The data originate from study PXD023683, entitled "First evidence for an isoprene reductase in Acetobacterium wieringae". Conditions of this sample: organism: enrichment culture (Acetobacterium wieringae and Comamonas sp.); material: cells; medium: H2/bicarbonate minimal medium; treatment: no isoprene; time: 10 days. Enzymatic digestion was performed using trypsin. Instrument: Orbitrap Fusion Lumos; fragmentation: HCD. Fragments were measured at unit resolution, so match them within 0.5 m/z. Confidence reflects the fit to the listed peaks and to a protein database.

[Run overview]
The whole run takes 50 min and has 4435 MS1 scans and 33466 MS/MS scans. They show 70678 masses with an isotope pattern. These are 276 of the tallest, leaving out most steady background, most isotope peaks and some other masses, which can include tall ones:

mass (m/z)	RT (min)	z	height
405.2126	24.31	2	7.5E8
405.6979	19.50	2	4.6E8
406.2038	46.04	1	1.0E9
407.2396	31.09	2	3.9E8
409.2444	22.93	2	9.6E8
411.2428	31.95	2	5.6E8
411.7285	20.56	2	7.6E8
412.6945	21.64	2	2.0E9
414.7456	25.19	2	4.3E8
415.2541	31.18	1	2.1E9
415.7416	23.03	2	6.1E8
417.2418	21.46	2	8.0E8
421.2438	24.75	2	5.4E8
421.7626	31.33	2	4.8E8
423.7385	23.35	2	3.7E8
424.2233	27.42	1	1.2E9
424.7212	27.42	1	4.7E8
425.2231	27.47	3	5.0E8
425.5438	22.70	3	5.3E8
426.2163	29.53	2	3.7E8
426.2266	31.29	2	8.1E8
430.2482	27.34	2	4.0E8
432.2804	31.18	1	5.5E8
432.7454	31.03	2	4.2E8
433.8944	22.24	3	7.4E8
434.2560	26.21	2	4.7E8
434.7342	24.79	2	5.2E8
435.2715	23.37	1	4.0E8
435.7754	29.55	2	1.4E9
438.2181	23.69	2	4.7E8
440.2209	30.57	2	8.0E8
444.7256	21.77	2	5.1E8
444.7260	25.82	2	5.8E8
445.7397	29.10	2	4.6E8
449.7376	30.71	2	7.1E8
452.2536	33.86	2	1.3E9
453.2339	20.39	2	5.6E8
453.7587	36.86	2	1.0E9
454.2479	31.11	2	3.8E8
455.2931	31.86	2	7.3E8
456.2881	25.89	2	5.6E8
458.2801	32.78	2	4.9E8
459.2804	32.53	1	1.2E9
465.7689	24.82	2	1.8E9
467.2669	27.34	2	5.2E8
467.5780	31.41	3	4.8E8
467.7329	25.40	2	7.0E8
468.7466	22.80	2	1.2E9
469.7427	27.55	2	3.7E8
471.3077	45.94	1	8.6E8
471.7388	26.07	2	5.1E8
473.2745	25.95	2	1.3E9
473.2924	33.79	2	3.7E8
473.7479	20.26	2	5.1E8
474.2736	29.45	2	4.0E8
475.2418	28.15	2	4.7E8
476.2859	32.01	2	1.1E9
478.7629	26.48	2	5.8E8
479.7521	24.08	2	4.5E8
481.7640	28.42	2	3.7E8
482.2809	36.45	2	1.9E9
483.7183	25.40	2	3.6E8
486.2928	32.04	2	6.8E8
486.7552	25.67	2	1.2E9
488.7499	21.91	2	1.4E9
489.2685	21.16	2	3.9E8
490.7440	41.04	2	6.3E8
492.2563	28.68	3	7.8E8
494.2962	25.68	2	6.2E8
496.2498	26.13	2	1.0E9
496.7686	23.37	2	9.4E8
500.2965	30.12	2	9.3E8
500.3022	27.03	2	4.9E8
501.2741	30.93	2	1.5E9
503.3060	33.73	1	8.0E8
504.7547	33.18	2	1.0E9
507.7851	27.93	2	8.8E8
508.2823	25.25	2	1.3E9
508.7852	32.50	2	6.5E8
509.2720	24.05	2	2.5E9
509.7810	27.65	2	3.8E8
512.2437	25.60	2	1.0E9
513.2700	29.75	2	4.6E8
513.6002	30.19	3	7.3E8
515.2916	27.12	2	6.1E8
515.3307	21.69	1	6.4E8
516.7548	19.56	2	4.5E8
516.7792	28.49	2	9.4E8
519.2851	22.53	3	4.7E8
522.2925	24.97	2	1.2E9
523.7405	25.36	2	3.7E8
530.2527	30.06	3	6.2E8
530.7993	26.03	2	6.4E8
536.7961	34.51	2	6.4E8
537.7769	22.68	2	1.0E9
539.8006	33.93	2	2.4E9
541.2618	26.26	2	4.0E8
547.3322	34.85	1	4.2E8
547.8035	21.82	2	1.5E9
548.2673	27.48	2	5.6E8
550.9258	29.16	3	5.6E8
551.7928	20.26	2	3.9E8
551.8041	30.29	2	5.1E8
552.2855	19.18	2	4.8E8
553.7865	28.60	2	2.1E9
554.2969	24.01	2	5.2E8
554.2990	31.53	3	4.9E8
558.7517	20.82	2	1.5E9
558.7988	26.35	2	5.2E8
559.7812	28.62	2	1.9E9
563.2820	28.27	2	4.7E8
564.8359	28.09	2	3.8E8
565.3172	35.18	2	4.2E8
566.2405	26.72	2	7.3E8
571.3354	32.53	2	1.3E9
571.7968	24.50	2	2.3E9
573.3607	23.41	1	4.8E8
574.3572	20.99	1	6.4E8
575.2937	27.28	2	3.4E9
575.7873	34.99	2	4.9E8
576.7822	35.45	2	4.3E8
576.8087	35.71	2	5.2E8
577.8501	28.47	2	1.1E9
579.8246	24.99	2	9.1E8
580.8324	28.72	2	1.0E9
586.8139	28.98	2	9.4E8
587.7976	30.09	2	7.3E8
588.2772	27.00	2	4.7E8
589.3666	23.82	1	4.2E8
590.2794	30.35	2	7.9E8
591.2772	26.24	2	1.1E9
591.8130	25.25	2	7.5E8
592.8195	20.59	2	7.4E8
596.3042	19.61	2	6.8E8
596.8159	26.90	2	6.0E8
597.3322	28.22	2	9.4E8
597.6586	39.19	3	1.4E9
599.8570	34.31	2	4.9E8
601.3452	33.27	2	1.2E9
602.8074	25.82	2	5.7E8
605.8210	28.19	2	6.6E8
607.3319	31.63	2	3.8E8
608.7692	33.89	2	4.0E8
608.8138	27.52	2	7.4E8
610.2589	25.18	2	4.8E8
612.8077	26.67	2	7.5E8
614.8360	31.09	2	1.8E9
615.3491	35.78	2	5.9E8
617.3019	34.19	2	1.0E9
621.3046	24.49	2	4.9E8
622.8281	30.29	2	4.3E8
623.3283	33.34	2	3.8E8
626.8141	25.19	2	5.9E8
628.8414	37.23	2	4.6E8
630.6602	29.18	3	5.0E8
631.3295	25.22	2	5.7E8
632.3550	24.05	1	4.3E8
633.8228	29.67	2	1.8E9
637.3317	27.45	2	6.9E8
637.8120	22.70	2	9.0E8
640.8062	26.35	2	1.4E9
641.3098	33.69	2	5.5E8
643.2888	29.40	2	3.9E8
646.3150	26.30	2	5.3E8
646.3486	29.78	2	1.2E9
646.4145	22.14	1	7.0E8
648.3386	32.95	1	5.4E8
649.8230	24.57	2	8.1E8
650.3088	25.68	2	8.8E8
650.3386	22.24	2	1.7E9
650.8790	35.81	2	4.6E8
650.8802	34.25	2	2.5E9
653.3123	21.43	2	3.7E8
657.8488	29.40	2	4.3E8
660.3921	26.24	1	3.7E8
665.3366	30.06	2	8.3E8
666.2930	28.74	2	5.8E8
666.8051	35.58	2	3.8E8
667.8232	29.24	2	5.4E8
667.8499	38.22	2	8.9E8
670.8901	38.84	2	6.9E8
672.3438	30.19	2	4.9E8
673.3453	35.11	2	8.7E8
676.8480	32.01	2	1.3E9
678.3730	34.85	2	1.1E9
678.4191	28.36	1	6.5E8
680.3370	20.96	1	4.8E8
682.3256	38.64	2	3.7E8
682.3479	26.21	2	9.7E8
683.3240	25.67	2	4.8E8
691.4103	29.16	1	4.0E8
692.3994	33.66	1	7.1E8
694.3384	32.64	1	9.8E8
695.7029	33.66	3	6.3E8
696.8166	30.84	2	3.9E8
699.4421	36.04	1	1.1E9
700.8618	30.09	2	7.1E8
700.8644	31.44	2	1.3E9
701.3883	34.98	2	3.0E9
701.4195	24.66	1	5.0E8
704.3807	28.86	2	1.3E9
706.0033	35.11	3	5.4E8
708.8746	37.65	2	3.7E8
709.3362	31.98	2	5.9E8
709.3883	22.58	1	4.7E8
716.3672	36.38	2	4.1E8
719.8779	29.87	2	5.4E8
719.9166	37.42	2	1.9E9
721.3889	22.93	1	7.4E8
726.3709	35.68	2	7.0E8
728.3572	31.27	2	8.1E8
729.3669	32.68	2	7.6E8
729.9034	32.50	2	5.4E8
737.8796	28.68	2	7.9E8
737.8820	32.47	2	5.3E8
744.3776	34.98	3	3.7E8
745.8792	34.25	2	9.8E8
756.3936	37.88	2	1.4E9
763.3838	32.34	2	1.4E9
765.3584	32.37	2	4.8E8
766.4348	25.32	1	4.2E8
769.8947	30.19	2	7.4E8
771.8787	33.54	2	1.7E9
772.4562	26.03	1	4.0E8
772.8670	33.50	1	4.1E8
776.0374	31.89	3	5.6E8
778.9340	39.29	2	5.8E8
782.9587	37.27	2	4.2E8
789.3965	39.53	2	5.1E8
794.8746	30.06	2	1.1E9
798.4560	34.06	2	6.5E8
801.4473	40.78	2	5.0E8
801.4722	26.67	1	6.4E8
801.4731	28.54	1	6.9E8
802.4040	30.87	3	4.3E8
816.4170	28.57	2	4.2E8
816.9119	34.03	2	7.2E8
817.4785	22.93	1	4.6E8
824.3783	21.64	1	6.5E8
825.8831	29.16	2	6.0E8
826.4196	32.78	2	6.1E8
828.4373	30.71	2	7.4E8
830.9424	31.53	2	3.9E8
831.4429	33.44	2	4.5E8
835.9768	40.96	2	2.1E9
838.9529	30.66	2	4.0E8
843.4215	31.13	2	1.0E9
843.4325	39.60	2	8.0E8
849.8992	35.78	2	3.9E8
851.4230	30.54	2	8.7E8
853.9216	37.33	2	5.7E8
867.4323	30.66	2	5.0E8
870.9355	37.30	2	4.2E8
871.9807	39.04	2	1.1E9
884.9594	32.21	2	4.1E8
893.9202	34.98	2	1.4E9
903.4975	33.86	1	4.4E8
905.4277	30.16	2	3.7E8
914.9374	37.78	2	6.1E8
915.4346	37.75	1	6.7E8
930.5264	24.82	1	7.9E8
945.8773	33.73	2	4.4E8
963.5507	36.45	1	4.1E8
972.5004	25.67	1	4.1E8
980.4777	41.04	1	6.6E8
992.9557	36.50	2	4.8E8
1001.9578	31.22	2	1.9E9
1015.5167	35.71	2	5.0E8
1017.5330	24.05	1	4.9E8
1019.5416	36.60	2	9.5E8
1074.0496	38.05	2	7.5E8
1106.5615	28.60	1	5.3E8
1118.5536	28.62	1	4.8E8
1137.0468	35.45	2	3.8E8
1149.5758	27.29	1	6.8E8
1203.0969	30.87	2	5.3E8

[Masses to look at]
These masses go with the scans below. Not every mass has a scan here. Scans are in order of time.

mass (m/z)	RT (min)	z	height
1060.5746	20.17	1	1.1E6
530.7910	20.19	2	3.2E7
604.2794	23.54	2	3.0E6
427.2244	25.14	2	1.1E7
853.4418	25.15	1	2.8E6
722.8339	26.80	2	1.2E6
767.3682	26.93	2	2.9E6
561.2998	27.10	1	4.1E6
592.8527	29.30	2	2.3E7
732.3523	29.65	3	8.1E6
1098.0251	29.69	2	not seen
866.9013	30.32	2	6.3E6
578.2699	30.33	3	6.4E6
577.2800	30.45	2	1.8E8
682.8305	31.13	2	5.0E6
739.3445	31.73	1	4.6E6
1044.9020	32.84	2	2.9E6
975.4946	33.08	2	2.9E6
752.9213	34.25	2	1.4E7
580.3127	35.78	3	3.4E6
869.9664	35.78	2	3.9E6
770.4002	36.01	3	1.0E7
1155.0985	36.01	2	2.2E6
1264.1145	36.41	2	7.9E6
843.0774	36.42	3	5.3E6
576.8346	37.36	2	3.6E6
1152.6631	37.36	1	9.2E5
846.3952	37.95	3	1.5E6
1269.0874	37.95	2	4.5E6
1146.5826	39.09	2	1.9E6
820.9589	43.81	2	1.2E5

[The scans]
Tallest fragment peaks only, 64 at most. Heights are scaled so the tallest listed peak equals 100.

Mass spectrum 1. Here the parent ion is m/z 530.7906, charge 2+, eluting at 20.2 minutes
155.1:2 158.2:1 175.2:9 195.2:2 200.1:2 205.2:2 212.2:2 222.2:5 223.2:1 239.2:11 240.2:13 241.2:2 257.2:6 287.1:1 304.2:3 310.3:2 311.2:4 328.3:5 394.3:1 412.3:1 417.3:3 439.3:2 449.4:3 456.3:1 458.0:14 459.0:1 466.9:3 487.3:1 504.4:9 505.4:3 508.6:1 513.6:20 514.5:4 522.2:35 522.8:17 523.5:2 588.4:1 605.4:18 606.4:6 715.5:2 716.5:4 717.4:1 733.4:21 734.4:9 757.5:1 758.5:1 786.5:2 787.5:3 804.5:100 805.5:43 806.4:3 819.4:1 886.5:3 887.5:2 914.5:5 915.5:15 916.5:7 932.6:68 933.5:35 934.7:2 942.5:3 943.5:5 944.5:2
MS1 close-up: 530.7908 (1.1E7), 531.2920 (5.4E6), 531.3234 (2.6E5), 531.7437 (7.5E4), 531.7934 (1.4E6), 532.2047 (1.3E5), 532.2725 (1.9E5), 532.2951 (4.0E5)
Sequence: KQAQTSIER
Certainty: 0.99
Identified fragments: 804.5 y7 | 932.6 y8 | 805.5 y7 isotope | 933.5 y8 isotope | 522.2 precursor-H2O^2 | 733.4 y6 | 605.4 y5 | 915.5 y8-NH3 | 458.0 y8-H2O^2 | 240.2 b2-NH3 | 239.2 b2-H2O | 175.2 y1 | 734.4 y6 isotope | 504.4 y4 | 916.5 y8-NH3 isotope | 606.4 y5 isotope | 257.2 b2 | 914.5 y8-H2O | 328.3 b3 | 311.2 b3-NH3 | 716.5 y6-NH3 | 886.5 b8 | 466.9 y8^2 | 505.4 y4 isotope | 787.5 y7-NH3 | 304.2 y2 | 417.3 y3 | 786.5 y7-H2O | 439.3 b4-NH3 | 887.5 b8 isotope | 717.4 y6-NH3 isotope | 456.3 b4

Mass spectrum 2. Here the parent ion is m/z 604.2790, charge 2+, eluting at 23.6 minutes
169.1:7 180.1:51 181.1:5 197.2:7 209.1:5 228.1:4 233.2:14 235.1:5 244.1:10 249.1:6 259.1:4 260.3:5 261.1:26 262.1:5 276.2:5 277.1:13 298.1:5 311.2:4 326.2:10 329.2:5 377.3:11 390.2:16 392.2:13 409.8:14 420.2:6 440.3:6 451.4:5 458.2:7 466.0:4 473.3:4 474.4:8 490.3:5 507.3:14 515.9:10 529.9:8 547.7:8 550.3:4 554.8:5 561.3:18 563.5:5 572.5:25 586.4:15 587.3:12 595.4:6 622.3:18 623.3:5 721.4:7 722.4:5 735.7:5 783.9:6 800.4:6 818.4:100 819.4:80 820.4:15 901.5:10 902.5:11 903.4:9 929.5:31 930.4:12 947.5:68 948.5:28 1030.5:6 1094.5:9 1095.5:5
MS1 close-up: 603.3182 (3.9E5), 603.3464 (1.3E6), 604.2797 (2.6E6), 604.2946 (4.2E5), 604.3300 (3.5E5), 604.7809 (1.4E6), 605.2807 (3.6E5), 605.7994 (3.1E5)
Sequence: IM[Oxidation]EPVDDGSTK
Certainty: 0.99
Identified fragments: 818.4 y8 | 947.5 y9 | 929.5 y9-H2O | 948.5 y9 isotope | 261.1 b2 | 622.3 y6 | 390.2 b3 | 586.4 b5 | 409.8 y8^2 | 507.3 y5 | 233.2 a2 | 392.2 y4 | 244.1 b2-NH3 | 1094.5 y10 | 547.7 y10^2 | 474.4 y9^2 | 721.4 y7 | 595.4 precursor-H2O^2 | 800.4 y8-H2O | 1095.5 y10 isotope | 490.3 y5-NH3 | 623.3 y6 isotope

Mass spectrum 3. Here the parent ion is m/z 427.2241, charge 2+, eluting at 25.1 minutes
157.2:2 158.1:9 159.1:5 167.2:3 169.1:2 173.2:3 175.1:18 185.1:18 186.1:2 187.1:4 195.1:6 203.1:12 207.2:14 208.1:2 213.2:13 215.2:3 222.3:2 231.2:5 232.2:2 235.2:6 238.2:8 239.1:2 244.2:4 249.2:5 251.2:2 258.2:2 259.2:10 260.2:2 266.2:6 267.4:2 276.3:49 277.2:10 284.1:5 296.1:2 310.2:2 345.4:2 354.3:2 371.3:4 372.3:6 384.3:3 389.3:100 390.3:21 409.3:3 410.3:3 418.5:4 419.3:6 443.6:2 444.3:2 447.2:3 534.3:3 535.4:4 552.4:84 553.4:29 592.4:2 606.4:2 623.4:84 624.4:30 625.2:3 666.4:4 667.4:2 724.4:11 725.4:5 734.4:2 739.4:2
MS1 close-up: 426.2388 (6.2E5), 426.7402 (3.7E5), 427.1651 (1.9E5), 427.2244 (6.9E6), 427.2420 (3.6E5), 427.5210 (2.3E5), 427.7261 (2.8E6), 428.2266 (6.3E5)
Sequence: ETAYLTR
Certainty: 0.99
Identified fragments: 389.3 y3 | 552.4 y4 | 623.4 y5 | 276.3 y2 | 624.4 y5 isotope | 553.4 y4 isotope | 390.3 y3 isotope | 175.1 y1 | 213.2 b2-H2O | 203.1 a2 | 724.4 y6 | 259.2 y2-NH3 | 158.1 y1-NH3 | 372.3 y3-NH3 | 284.1 b3-H2O | 231.2 b2 | 725.4 y6 isotope | 371.3 y3-H2O | 535.4 y4-NH3 | 447.2 b4-H2O | 534.3 y4-H2O | 258.2 y2-H2O

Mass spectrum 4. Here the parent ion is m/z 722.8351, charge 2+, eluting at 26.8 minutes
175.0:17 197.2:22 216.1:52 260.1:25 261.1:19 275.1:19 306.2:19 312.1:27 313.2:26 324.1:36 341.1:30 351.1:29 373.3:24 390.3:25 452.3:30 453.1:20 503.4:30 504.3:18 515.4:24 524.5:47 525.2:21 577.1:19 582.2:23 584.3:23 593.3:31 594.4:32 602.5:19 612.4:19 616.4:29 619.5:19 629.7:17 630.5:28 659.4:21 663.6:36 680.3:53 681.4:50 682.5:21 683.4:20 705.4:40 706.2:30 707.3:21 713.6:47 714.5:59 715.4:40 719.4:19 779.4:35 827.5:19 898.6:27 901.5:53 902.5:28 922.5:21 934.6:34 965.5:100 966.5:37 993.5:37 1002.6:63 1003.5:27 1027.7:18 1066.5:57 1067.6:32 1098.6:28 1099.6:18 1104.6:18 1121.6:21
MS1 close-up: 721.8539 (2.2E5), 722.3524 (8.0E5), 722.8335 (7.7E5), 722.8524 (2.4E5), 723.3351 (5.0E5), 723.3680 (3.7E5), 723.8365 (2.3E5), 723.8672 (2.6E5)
Sequence: SGAYTGEVSGEM[Oxidation]LK
Certainty: 0.99
Identified fragments: 965.5 y9 | 1066.5 y10 | 680.3 y6 | 216.1 b3 | 713.6 precursor-H2O^2 | 966.5 y9 isotope | 779.4 y7 | 1067.6 y10 isotope | 593.3 y5 | 452.3 a5 | 351.1 a4 | 390.3 y7^2 or y3-NH3 | 260.1 y2

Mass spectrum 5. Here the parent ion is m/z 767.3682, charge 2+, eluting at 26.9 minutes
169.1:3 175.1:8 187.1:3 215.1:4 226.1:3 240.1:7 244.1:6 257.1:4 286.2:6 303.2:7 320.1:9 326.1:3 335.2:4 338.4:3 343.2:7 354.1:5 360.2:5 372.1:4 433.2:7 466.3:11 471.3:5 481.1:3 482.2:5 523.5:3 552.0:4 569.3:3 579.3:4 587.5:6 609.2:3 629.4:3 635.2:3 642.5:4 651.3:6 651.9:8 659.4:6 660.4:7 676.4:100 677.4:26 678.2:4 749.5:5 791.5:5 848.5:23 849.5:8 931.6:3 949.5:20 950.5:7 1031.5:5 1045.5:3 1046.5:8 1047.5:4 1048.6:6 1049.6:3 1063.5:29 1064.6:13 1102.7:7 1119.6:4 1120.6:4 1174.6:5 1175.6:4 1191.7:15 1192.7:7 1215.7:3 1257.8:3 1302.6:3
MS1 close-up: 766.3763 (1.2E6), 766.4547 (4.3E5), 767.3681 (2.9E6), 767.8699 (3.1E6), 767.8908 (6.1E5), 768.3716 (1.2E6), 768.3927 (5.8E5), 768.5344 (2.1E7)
Sequence: VDQQNASDPLYQR
Certainty: 0.99
Identified fragments: 676.4 y5 | 1063.5 y9 | 677.4 y5 isotope | 949.5 y8 | 1191.7 y10 | 1064.6 y9 isotope | 466.3 y3 | 1046.5 y9-NH3 | 175.1 y1 | 950.5 y8 isotope | 660.4 y11^2 | 343.2 b3 | 303.2 y2 | 1192.7 y10 isotope | 659.4 y5-NH3 | 286.2 y2-NH3 | 791.5 y6 | 471.3 b4 | 1174.6 y10-NH3 | 1047.5 y9-NH3 isotope | 215.1 b2 | 579.3 y4 | 1175.6 y10-NH3 isotope | 1302.6 y11-NH3 | 187.1 a2 | 326.1 b3-NH3 | 1045.5 y9-H2O

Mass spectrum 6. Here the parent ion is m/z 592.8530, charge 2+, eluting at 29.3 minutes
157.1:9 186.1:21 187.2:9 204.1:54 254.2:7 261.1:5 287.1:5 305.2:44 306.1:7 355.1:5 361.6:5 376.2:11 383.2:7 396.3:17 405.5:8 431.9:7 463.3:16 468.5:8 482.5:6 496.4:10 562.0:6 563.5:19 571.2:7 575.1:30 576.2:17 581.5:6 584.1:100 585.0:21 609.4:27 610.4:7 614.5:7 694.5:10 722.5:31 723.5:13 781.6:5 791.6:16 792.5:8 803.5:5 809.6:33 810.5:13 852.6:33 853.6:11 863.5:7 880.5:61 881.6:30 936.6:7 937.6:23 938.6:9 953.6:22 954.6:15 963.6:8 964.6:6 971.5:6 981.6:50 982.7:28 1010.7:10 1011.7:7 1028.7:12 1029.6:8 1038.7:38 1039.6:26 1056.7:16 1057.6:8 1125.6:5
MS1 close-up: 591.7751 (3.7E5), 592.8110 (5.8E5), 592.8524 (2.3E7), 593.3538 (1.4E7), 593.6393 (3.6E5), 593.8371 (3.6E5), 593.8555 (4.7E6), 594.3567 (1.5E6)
Sequence: RPELILSATGK
Certainty: 0.99
Identified fragments: 584.1 precursor-H2O^2 | 880.5 b8 | 204.1 y2 | 981.6 b9 | 305.2 y3 | 1038.7 b10 | 852.6 a8 | 809.6 b7 | 722.5 b6 | 881.6 b8 isotope | 982.7 b9 isotope | 609.4 b5 | 1039.6 b10 isotope | 953.6 a9 | 186.1 y2-H2O | 791.6 b7-H2O | 463.3 y5 | 723.5 b6 isotope | 810.5 b7 isotope | 1028.7 y10 | 376.2 y4 | 496.4 b4 | 1010.7 y10-H2O or a10 | 694.5 a6 | 1029.6 y10 isotope | 405.5 b7^2 | 963.6 b9-H2O | 383.2 b3 | 863.5 b8-NH3 | 610.4 b5 isotope | 254.2 b2 | 355.1 a3 | 287.1 y3-H2O | 781.6 a7

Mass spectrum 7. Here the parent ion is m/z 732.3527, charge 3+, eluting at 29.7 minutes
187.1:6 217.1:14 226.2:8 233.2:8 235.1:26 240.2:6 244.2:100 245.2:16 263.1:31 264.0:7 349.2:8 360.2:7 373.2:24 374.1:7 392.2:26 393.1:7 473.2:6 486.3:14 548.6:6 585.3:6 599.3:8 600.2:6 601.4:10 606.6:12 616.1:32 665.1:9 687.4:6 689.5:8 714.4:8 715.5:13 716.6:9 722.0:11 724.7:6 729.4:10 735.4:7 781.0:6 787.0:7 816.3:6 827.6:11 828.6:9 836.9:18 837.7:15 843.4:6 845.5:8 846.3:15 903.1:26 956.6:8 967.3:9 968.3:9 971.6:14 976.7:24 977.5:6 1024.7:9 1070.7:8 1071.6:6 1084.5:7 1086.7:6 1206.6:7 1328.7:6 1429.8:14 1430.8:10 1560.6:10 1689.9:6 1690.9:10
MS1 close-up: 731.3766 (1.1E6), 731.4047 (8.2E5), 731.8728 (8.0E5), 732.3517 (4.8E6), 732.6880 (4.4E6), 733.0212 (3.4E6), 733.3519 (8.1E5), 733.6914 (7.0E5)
Sequence: FDEMTEDEKVEIIKEDPK
Certainty: 0.98
Identified fragments: 244.2 y2 | 616.1 y5 | 263.1 b2 | 235.1 a2 | 392.2 b3 | 976.7 b16^2 | 836.9 y14^2 | 486.3 y8^2 | 971.6 y8 | 722.0 y12^2 | 1690.9 b14-NH3 | 729.4 y6 | 967.3 y16^2 | 1024.7 y17^2 | 599.3 y5-NH3 | 1070.7 y9 | 226.2 y2-H2O | 845.5 b14-H2O^2 | 393.1 b3 isotope | 1206.6 b10-H2O | 735.4 b6-H2O | 1689.9 b14-H2O | 1071.6 y9 isotope

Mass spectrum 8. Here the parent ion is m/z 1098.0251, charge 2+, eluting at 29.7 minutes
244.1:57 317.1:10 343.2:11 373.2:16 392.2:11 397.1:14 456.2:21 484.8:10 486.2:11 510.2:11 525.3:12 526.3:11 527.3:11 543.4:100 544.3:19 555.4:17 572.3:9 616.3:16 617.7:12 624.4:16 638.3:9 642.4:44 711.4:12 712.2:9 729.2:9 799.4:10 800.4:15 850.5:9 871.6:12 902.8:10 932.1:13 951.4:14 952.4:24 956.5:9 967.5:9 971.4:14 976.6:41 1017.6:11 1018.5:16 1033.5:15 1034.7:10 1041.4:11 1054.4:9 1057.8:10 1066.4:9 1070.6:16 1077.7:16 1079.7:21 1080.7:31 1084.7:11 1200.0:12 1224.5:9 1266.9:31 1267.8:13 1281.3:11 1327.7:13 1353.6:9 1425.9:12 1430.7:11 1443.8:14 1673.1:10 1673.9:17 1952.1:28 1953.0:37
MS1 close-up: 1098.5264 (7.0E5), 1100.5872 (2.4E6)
The same neutral mass as scan 7, at another charge and at about the same time. Recurring here: scan 7's b3, b16^2, y2, y5, y6, y8 and y9.
Sequence: FDEMTEDEKVEIIKEDPK
Certainty: 0.99
Identified fragments: 244.1 y2 | 976.6 b16^2 | 1953.0 b16 isotope | 1952.1 b16 | 1070.6 y9 | 624.4 b5 | 616.3 y5 | 971.4 y8 | 1327.7 y11 | 711.4 y6-H2O | 392.2 b3 | 1673.1 y14 | 729.2 y6 | 1353.6 b11 | 1224.5 b10

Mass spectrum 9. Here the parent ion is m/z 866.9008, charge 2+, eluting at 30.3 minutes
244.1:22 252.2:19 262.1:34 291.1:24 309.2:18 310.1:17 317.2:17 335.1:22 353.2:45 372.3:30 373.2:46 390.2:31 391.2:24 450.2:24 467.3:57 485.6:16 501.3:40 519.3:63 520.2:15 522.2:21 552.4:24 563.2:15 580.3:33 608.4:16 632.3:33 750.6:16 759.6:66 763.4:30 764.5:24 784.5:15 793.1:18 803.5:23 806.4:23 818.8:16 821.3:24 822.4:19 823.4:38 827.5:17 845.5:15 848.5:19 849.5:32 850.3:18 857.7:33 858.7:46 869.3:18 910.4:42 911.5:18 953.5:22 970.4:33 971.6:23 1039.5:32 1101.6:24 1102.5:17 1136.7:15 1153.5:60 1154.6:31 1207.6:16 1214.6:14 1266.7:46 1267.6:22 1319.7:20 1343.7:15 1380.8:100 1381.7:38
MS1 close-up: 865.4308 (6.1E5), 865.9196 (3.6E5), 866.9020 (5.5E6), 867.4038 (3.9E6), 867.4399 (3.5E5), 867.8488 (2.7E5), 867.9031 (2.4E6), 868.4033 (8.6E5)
Sequence: NTHNINEFMIEQDK
Certainty: 0.99
Identified fragments: 1380.8 y11 | 759.6 y12^2 | 519.3 y4 | 1153.5 y9 | 467.3 b4 | 1266.7 y10 | 373.2 y3-NH3 | 353.2 b3 | 910.4 y7 | 501.3 y4-H2O | 1381.7 y11 isotope | 823.4 b7 | 262.1 y2 | 580.3 b5 | 970.4 b8 | 632.3 y5 | 857.7 precursor-H2O^2 | 1039.5 y8 | 1154.6 y9 isotope | 390.2 y3 | 763.4 y6 | 372.3 y3-H2O | 450.2 b4-NH3 | 1101.6 b9 | 552.4 a5 | 971.6 b8 isotope | 806.4 b7-NH3 | 953.5 b8-NH3 | 335.1 b3-H2O | 244.1 y2-H2O | 1267.6 y10 isotope | 911.5 y7 isotope | 1102.5 b9 isotope | 520.2 y4 isotope | 563.2 b5-NH3 | 1343.7 b11 | 1214.6 b10

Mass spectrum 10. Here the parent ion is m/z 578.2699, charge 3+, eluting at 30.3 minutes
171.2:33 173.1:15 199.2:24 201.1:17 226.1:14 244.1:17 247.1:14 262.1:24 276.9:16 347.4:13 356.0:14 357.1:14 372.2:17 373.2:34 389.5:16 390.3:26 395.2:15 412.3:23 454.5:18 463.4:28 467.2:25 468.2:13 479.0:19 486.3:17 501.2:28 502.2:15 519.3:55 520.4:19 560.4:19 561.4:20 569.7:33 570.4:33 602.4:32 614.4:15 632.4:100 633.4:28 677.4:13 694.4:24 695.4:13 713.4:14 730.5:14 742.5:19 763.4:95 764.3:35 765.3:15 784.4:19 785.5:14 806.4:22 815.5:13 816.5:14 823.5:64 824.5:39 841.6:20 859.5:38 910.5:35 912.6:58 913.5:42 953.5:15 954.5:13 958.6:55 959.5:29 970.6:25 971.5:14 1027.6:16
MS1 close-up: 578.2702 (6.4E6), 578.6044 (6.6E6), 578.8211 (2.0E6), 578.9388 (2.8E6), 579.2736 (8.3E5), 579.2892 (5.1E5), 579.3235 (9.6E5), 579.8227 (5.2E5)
The same neutral mass as scan 9, at another charge and at about the same time. Shared peaks include that scan's b7, b8, y2, y3, y4, y5, y6 and y7.
Sequence: NTHNINEFMIEQDK
Certainty: 0.99
Identified fragments: 632.4 y5 | 763.4 y6 | 823.5 b7 | 519.3 y4 | 824.5 b7 isotope | 764.3 y6 isotope | 910.5 y7 | 373.2 y3-NH3 | 633.4 y5 isotope | 390.3 y3 | 970.6 b8 | 467.2 b4 | 199.2 b2-NH3 | 262.1 y2 | 694.4 b6 | 412.3 b7^2 | 372.2 y3-H2O | 614.4 y5-H2O | 971.5 b8 isotope | 695.4 b6 isotope

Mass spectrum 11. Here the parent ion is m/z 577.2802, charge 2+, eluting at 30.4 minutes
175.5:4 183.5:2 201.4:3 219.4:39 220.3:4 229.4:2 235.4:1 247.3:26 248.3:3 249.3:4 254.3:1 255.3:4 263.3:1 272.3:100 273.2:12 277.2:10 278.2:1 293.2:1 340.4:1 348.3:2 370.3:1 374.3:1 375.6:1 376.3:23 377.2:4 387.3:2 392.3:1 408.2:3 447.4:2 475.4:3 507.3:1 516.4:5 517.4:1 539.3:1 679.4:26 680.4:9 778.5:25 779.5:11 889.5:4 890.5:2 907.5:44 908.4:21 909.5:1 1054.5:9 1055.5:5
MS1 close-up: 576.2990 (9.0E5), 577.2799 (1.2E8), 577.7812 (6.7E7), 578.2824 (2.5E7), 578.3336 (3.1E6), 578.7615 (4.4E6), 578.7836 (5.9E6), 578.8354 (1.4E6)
Sequence: VFEVYEDPR
Certainty: 0.99
Identified fragments: 272.3 y2 | 907.5 y7 | 219.4 a2 | 679.4 y5 | 247.3 b2 | 778.5 y6 | 376.3 b3 | 908.4 y7 isotope | 779.5 y6 isotope | 680.4 y5 isotope | 1054.5 y8 | 1055.5 y8 isotope | 516.4 y4 | 377.2 b3 isotope | 255.3 y2-NH3 | 889.5 y7-H2O | 475.4 b4 | 387.3 y3 | 517.4 y4 isotope

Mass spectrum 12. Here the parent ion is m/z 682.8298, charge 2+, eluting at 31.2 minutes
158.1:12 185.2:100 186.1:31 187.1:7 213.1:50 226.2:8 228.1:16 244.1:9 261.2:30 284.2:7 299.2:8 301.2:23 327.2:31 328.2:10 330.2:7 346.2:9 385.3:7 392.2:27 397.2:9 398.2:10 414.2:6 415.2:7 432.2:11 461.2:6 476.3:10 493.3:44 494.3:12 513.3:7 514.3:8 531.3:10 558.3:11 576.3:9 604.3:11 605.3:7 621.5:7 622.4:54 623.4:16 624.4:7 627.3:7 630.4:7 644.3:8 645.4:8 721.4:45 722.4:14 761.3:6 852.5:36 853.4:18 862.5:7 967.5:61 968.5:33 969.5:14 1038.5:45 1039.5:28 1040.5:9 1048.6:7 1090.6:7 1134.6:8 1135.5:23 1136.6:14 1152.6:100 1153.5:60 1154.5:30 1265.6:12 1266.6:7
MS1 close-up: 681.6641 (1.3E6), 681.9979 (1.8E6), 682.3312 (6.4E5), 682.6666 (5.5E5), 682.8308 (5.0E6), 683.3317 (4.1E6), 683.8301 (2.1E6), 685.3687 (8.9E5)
Sequence: VLNADMVETMNK
Certainty: 0.99
Identified fragments: 185.2 a2 | 1152.6 y10 | 967.5 y8 | 1153.5 y10 isotope | 622.4 y5 | 213.1 b2 | 1038.5 y9 | 721.4 y6 | 493.3 y4 | 852.5 y7 | 968.5 y8 isotope | 327.2 b3 | 261.2 y2 | 1039.5 y9 isotope | 392.2 y3 | 1135.5 y10-NH3 | 853.4 y7 isotope | 623.4 y5 isotope | 1136.6 y10-NH3 isotope | 722.4 y6 isotope | 1265.6 y11 | 494.3 y4 isotope | 604.3 y5-H2O | 476.3 y4-NH3 | 398.2 b4 | 244.1 y2-NH3 | 644.3 b6 | 1134.6 y10-H2O | 299.2 a3 | 627.3 b6-NH3 | 513.3 b5 | 1266.6 y11 isotope

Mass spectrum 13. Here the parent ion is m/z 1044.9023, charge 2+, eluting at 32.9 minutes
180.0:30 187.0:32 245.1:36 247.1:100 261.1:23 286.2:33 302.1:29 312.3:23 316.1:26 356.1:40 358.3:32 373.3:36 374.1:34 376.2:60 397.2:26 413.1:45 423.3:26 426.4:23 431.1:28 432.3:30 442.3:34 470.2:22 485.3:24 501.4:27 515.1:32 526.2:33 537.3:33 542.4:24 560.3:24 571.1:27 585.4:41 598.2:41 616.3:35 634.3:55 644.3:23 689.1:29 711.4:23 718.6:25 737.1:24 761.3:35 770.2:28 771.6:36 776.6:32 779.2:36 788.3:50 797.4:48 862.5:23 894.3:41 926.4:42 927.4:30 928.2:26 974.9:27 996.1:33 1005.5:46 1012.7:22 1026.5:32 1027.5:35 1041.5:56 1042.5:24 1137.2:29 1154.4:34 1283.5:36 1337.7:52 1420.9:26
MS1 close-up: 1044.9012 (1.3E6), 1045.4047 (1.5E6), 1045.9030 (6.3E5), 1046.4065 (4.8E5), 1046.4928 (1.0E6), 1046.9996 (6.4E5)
Sequence: IM[Oxidation]DEEYEDLEEDEGEVE
Certainty: 0.99
Identified fragments: 247.1 y2 | 376.2 y3 or b3 | 1041.5 b8 | 634.3 b5 | 797.4 b6 | 926.4 b7 | 779.2 b6-H2O | 1283.5 b10 | 616.3 b5-H2O | 1154.4 b9 | 927.4 b7 isotope | 1042.5 b8 isotope | 261.1 b2

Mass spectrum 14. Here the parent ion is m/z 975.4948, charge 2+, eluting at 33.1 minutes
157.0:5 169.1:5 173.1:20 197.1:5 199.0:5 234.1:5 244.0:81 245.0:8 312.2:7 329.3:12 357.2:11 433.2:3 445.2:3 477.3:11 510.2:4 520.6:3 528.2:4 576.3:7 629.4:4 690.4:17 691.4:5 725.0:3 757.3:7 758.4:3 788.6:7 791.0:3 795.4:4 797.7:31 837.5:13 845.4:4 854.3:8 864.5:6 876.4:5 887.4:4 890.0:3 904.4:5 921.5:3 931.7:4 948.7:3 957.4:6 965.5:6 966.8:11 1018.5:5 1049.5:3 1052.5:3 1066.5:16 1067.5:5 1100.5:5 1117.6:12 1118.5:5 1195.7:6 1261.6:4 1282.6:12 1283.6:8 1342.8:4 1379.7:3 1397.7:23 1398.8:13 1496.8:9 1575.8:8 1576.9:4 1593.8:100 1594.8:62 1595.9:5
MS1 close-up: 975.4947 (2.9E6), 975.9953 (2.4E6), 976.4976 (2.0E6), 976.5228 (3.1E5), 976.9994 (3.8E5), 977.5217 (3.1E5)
Sequence: TAAIPVDSETQFNVGSVSK
Certainty: 0.99
Identified fragments: 1593.8 y15 | 244.0 b3 | 1594.8 y15 isotope | 797.7 y15^2 | 1397.7 y13 | 173.1 b2 | 690.4 y7 | 1066.5 y10 | 1398.8 y13 isotope | 837.5 y8 | 329.3 a4 | 1282.6 y12 | 477.3 y5 | 357.2 b4 | 966.8 precursor-H2O^2 | 1496.8 y14 | 1283.6 y12 isotope | 1575.8 y15-H2O | 576.3 y6 | 1195.7 y11 | 965.5 y9 | 691.4 y7 isotope | 234.1 y2 | 1067.5 y10 isotope | 1576.9 y15-H2O isotope | 1049.5 y10-NH3 | 1379.7 y13-H2O

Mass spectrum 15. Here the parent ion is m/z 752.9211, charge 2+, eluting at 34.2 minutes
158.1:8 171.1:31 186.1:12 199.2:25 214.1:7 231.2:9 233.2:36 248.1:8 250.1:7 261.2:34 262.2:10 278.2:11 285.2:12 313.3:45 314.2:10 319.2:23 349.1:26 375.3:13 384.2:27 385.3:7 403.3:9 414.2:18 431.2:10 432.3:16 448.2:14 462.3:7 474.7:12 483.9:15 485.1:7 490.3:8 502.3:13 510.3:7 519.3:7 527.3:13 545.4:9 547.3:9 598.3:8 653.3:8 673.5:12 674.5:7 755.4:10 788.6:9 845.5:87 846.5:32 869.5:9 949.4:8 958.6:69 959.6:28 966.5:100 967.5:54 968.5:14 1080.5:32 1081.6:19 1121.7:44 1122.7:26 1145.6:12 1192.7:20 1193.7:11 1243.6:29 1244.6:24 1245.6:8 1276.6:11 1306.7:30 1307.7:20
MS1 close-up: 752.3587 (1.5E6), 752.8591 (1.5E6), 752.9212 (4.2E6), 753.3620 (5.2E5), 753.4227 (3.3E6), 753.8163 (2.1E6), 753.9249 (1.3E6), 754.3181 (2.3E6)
Sequence: VVNAYIGDQLIATK
Certainty: 0.99
Identified fragments: 845.5 y8 | 958.6 y9 | 313.3 b3 | 1121.7 y10 | 846.5 y8 isotope | 171.1 a2 | 1306.7 y12 | 959.6 y9 isotope | 384.2 b4 | 1122.7 y10 isotope | 199.2 b2 | 319.2 y3 | 1307.7 y12 isotope | 1192.7 y11 | 414.2 y4-H2O or y8-H2O^2 | 432.3 y4 | 527.3 y5-H2O | 285.2 a3 | 673.5 y6 | 1193.7 y11 isotope | 547.3 b5 | 788.6 y7 | 545.4 y5 | 231.2 y2-NH3 | 248.1 y2 | 385.3 b4 isotope | 674.5 y6 isotope | 519.3 a5

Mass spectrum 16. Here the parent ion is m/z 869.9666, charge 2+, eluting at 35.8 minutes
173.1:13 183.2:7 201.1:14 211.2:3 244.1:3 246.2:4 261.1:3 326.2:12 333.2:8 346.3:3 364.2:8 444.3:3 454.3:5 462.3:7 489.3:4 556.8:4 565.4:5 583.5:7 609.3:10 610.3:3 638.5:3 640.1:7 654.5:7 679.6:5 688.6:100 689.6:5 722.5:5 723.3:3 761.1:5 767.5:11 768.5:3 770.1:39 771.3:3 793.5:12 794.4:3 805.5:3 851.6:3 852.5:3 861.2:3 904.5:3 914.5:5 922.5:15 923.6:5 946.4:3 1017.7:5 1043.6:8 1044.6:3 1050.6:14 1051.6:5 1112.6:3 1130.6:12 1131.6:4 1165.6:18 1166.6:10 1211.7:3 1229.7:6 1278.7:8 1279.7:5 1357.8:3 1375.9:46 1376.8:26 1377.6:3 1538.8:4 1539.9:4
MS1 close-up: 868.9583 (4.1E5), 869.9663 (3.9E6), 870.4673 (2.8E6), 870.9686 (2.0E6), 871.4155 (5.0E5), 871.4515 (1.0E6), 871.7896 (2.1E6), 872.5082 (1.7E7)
Sequence: SLYPLDKEAIFESVK
Certainty: 0.99
Identified fragments: 688.6 y12^2 | 1375.9 y12 | 770.1 y13^2 | 1376.8 y12 isotope | 1165.6 y10 | 922.5 y8 | 201.1 b2 | 1050.6 y9 | 173.1 a2 | 1130.6 b10 | 793.5 y7 | 609.3 y5 | 1166.6 y10 isotope | 333.2 y3 | 1278.7 y11 | 364.2 b3 | 462.3 y4 | 183.2 b2-H2O | 640.1 y11^2 | 583.5 y10^2 | 1279.7 y11 isotope | 1051.6 y9 isotope | 1017.7 b9 | 923.6 y8 isotope | 722.5 y6 | 1131.6 b10 isotope | 1538.8 y13 | 246.2 y2 | 1539.9 y13 isotope | 794.4 y7 isotope | 346.3 b3-H2O | 1112.6 b10-H2O | 444.3 y4-H2O | 904.5 y8-H2O | 610.3 y5 isotope | 946.4 b8 | 1357.8 y12-H2O

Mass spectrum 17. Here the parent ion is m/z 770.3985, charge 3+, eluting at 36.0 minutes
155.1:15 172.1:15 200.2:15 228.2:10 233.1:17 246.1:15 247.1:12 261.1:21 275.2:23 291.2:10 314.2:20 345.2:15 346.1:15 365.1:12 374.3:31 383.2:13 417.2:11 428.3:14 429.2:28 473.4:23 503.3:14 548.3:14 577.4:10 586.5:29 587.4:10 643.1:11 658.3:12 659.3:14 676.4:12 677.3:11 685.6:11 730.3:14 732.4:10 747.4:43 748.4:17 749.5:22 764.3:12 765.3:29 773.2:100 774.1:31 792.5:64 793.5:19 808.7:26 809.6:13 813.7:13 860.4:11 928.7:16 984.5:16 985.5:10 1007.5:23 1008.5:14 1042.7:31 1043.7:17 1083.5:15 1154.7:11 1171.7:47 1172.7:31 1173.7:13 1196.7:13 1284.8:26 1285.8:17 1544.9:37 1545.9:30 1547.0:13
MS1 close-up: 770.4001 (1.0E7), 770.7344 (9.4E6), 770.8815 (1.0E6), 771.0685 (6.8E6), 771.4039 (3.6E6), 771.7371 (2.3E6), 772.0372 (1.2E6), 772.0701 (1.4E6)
Sequence: QAMDFTAPYLENDQVIVVKK
Certainty: 0.99
Identified fragments: 773.2 y13^2 | 1171.7 y10 | 747.4 b7-H2O | 1544.9 y13 | 1042.7 y9 | 374.3 y3 | 1172.7 y10 isotope | 1545.9 y13 isotope | 586.5 y5 | 765.3 b7 | 429.2 b4-NH3 or y11^3 | 808.7 y14^2 | 1284.8 y11 | 473.4 y4 | 1007.5 b9-H2O | 275.2 y2 | 314.2 b3-NH3 | 1043.7 y9 isotope | 1285.8 y11 isotope | 928.7 y8 | 200.2 b2 | 172.1 a2 | 813.7 y7 | 676.4 b6-H2O | 643.1 y11^2 | 1154.7 y10-NH3 | 685.6 y6 | 587.4 y5 isotope | 577.4 y10-H2O^2

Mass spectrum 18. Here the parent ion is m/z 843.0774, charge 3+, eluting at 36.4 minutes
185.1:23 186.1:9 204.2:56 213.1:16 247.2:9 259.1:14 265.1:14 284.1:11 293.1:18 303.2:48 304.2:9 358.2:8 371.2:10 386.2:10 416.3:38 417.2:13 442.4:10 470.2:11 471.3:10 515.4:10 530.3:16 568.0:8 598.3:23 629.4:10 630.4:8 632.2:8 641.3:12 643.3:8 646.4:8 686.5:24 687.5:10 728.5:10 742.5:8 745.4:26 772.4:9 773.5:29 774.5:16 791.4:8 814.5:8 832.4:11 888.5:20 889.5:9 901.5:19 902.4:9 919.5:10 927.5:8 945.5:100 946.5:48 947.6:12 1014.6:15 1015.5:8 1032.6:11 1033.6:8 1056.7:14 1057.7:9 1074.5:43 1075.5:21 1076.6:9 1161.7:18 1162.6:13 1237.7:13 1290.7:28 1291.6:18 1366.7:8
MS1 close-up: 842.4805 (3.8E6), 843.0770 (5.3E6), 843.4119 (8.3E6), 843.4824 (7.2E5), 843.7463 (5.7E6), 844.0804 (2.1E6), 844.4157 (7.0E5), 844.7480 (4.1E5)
Sequence: VLAGEQFSSLEEYEGDSGNVIVGK
Certainty: 0.99
Identified fragments: 945.5 y10 | 204.2 y2 | 303.2 y3 | 946.5 y10 isotope | 1074.5 y11 | 416.3 y4 | 773.5 y8 | 1290.7 b12 | 745.4 b7 | 686.5 y7 | 185.1 a2 | 598.3 b6 | 1075.5 y11 isotope | 888.5 y9 | 901.5 b9-H2O | 1291.6 b12 isotope | 1161.7 b11 | 213.1 b2 | 774.5 y8 isotope | 1014.6 b10-H2O | 1056.7 b20^2 | 417.2 y4 isotope | 1237.7 y12 | 832.4 b8 | 470.2 b5 | 284.1 b3 | 1032.6 b10 | 629.4 y6 | 919.5 b9 | 687.5 y7 isotope | 515.4 y5 | 889.5 y9 isotope | 927.5 y10-H2O | 814.5 b8-H2O | 1033.6 b10 isotope | 1366.7 y13

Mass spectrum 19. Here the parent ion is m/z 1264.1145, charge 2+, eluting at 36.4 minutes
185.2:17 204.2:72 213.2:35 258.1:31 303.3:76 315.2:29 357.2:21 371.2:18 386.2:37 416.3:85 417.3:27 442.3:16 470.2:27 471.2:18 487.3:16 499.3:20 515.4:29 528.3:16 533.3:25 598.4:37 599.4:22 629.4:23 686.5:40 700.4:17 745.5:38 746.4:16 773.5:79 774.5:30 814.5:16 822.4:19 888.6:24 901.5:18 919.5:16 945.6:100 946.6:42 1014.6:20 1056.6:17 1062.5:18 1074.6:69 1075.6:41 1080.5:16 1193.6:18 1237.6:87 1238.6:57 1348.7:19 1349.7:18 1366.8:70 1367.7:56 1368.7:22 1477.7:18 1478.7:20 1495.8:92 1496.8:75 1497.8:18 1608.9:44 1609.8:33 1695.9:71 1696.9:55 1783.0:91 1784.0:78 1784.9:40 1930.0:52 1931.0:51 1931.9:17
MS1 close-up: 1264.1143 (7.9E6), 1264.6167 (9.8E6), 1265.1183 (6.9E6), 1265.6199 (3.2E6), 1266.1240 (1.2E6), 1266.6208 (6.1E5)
The same neutral mass as scan 18, at another charge and at about the same time. Shared peaks include that scan's y6, y7, y8, y9, y10, y11, y12 and y13.
Sequence: VLAGEQFSSLEEYEGDSGNVIVGK
Certainty: 0.99
Identified fragments: 945.6 y10 | 1495.8 y14 | 1783.0 y17 | 1237.6 y12 | 416.3 y4 | 773.5 y8 | 1784.0 y17 isotope | 303.3 y3 | 1496.8 y14 isotope | 204.2 y2 | 1695.9 y16 | 1366.8 y13 | 1074.6 y11 | 1238.6 y12 isotope | 1367.7 y13 isotope | 1696.9 y16 isotope | 1930.0 y18 | 1931.0 y18 isotope | 1608.9 y15 | 946.6 y10 isotope | 1075.6 y11 isotope | 686.5 y7 | 745.5 b7 | 598.4 b6 | 213.2 b2 | 1609.8 y15 isotope | 774.5 y8 isotope | 515.4 y5 | 417.3 y4 isotope | 470.2 b5 | 888.6 y9 | 629.4 y6 | 1014.6 b10-H2O | 1478.7 y14-NH3 | 1348.7 y13-H2O | 1349.7 y13-H2O isotope | 901.5 b9-H2O | 1477.7 y14-H2O | 1056.6 y11-H2O | 185.2 a2 | 814.5 b8-H2O | 442.3 a5 | 746.4 b7 isotope | 919.5 b9

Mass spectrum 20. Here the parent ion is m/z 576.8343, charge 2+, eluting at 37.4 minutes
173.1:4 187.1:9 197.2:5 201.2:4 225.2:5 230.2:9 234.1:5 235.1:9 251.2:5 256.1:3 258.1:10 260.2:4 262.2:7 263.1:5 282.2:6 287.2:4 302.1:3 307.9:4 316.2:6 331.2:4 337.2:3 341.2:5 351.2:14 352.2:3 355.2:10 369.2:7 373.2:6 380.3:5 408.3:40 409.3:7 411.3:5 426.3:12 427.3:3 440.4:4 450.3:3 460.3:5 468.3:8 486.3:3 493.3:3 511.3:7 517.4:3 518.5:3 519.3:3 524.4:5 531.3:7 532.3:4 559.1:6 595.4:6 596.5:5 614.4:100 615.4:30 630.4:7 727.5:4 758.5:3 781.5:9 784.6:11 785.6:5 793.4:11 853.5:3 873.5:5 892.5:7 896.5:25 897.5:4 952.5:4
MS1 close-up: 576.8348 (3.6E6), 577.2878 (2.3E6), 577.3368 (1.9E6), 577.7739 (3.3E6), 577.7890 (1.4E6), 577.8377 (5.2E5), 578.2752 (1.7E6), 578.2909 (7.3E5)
Sequence: [Gln->pyro-Glu]-QIGSGIPGTVLK
Certainty: 0.99
Identified fragments: 614.4 y6 | 408.3 b5-H2O | 615.4 y6 isotope | 351.2 b4-H2O | 426.3 b5 | 784.6 y8 | 511.3 a6 | 369.2 b4 | 282.2 b3 | 785.6 y8 isotope | 460.3 y4 | 197.2 a2 | 225.2 b2 | 727.5 y7 | 260.2 y2 | 853.5 y9-H2O | 517.4 y5 | 427.3 b5 isotope

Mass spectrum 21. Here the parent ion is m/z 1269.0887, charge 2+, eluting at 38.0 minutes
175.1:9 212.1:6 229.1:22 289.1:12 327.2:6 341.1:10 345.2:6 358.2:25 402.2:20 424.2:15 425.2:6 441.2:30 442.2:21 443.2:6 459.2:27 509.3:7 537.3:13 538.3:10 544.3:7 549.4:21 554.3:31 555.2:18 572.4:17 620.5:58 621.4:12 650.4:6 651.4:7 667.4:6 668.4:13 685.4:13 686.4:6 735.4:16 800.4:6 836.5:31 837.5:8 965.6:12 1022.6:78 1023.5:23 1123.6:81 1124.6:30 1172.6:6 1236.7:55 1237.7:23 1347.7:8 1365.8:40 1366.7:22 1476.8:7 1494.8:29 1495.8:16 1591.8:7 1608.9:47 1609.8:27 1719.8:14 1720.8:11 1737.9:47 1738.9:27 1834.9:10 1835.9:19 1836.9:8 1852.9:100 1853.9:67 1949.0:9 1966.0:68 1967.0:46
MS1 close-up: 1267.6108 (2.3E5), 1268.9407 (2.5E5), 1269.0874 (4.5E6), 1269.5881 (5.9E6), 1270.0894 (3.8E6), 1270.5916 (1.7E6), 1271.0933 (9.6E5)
Sequence: NNETLLDENEELTGETDAFLNR
Certainty: 0.99
Identified fragments: 1852.9 y16 | 1123.6 y10 | 1022.6 y9 | 1966.0 y17 | 1853.9 y16 isotope | 620.5 y5 | 1236.7 y11 | 1737.9 y15 | 1608.9 y14 | 1967.0 y17 isotope | 1365.8 y12 | 554.3 b5-H2O | 836.5 y7 | 441.2 b4-H2O | 1124.6 y10 isotope | 1494.8 y13 | 459.2 b4 | 1738.9 y15 isotope | 1609.8 y14 isotope | 358.2 b3 | 1237.7 y11 isotope | 1023.5 y9 isotope | 229.1 b2 | 1366.7 y12 isotope | 549.4 y4 | 402.2 y3 | 1835.9 y16-NH3 | 572.4 b5 | 735.4 y6 | 1495.8 y13 isotope | 1719.8 y15-H2O | 668.4 b6-NH3 | 685.4 b6 | 965.6 y8 | 289.1 y2 | 621.4 y5 isotope | 1834.9 y16-H2O | 341.1 b3-NH3 | 175.1 y1 | 1949.0 y17-NH3 | 1836.9 y16-NH3 isotope | 1347.7 y12-H2O | 837.5 y7 isotope | 1476.8 y13-H2O | 1591.8 y14-NH3 | 544.3 a5 | 1172.6 b10 | 667.4 b6-H2O | 800.4 b7 | 686.4 b6 isotope | 212.1 b2-NH3

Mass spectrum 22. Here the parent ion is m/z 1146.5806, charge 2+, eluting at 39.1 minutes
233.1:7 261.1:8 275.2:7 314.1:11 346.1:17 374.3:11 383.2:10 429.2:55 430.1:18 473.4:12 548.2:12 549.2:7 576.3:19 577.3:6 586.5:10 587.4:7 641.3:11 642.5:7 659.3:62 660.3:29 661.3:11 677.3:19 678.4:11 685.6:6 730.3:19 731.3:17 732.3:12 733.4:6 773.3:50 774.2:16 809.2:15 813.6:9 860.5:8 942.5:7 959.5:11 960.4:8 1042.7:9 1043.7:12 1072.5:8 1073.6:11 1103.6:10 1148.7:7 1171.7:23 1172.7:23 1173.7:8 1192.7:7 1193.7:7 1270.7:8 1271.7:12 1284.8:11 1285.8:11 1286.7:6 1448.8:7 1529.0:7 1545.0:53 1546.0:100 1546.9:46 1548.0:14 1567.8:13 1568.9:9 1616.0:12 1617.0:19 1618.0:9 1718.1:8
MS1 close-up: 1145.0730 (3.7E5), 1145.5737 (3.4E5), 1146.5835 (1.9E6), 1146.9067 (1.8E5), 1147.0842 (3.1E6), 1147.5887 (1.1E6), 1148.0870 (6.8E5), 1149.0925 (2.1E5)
Compared with scan 17, this peptide measures about 17.03 Da lighter. Shared peaks include scan 17's y5, y6, y7, y9, y10, y11, y13 and y13^2.
Sequence: [Gln->pyro-Glu]-QAMDFTAPYLENDQVIVVKK
Certainty: 0.99
Identified fragments: 659.3 b6-H2O | 429.2 b4 | 1545.0 y13 | 773.3 y13^2 | 1171.7 y10 | 576.3 b5 | 677.3 b6 | 730.3 b7-H2O | 430.1 b4 isotope | 473.4 y4 | 1616.0 y14 | 548.2 a5 | 314.1 b3 | 1284.8 y11 | 1073.6 b19^2 | 374.3 y3 | 1285.8 y11 isotope | 586.5 y5 | 1103.6 b10-H2O | 813.6 y7 | 1042.7 y9 | 275.2 y2 | 577.3 b5 isotope | 685.6 y6

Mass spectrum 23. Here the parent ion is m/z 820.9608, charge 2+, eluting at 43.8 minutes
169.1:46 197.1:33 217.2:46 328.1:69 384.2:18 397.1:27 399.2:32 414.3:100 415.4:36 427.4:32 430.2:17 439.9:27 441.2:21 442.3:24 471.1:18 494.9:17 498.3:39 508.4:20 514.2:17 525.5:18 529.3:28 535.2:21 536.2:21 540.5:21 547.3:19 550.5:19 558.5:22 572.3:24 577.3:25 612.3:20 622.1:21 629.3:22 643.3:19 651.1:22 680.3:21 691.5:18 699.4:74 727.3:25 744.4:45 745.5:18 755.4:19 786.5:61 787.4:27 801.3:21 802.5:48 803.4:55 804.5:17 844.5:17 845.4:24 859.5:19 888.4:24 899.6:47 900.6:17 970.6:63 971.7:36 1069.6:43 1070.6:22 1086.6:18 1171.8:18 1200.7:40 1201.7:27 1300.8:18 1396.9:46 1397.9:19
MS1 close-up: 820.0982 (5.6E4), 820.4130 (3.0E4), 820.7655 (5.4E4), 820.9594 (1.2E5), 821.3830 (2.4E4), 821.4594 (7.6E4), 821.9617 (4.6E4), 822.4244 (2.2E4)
Sequence: MIPVMVALSGIDPAVK
Certainty: 0.99
Identified fragments: 414.3 y4 | 699.4 y7 | 970.6 y10 | 786.5 y8 | 899.6 y9 | 1396.9 y14 | 217.2 a2 | 1069.6 y11 | 1200.7 y12 | 415.4 y4 isotope | 971.7 y10 isotope | 529.3 y5 | 1201.7 y12 isotope | 787.4 y8 isotope | 572.3 b5 | 1070.6 y11 isotope | 441.2 b4 | 1397.9 y14 isotope | 900.6 y9 isotope

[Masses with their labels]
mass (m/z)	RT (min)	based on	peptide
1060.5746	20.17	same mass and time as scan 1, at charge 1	KQAQTSIER
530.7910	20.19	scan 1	KQAQTSIER
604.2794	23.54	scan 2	IM[Oxidation]EPVDDGSTK
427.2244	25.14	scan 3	ETAYLTR
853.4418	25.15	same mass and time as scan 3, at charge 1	ETAYLTR
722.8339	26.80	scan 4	SGAYTGEVSGEM[Oxidation]LK
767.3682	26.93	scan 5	VDQQNASDPLYQR
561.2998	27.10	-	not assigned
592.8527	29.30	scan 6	RPELILSATGK
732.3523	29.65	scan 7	FDEMTEDEKVEIIKEDPK
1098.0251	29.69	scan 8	FDEMTEDEKVEIIKEDPK
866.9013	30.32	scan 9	NTHNINEFMIEQDK
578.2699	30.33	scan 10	NTHNINEFMIEQDK
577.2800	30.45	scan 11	VFEVYEDPR
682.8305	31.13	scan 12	VLNADMVETMNK
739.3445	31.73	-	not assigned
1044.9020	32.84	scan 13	IM[Oxidation]DEEYEDLEEDEGEVE
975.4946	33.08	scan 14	TAAIPVDSETQFNVGSVSK
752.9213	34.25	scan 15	VVNAYIGDQLIATK
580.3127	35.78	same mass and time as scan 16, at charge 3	SLYPLDKEAIFESVK
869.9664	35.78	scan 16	SLYPLDKEAIFESVK
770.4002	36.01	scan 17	QAMDFTAPYLENDQVIVVKK
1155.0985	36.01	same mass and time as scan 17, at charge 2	QAMDFTAPYLENDQVIVVKK
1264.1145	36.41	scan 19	VLAGEQFSSLEEYEGDSGNVIVGK
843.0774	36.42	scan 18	VLAGEQFSSLEEYEGDSGNVIVGK
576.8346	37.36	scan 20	[Gln->pyro-Glu]-QIGSGIPGTVLK
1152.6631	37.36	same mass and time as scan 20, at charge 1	[Gln->pyro-Glu]-QIGSGIPGTVLK
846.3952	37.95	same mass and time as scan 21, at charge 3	NNETLLDENEELTGETDAFLNR
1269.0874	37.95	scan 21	NNETLLDENEELTGETDAFLNR
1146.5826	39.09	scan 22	[Gln->pyro-Glu]-QAMDFTAPYLENDQVIVVKK
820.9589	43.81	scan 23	MIPVMVALSGIDPAVK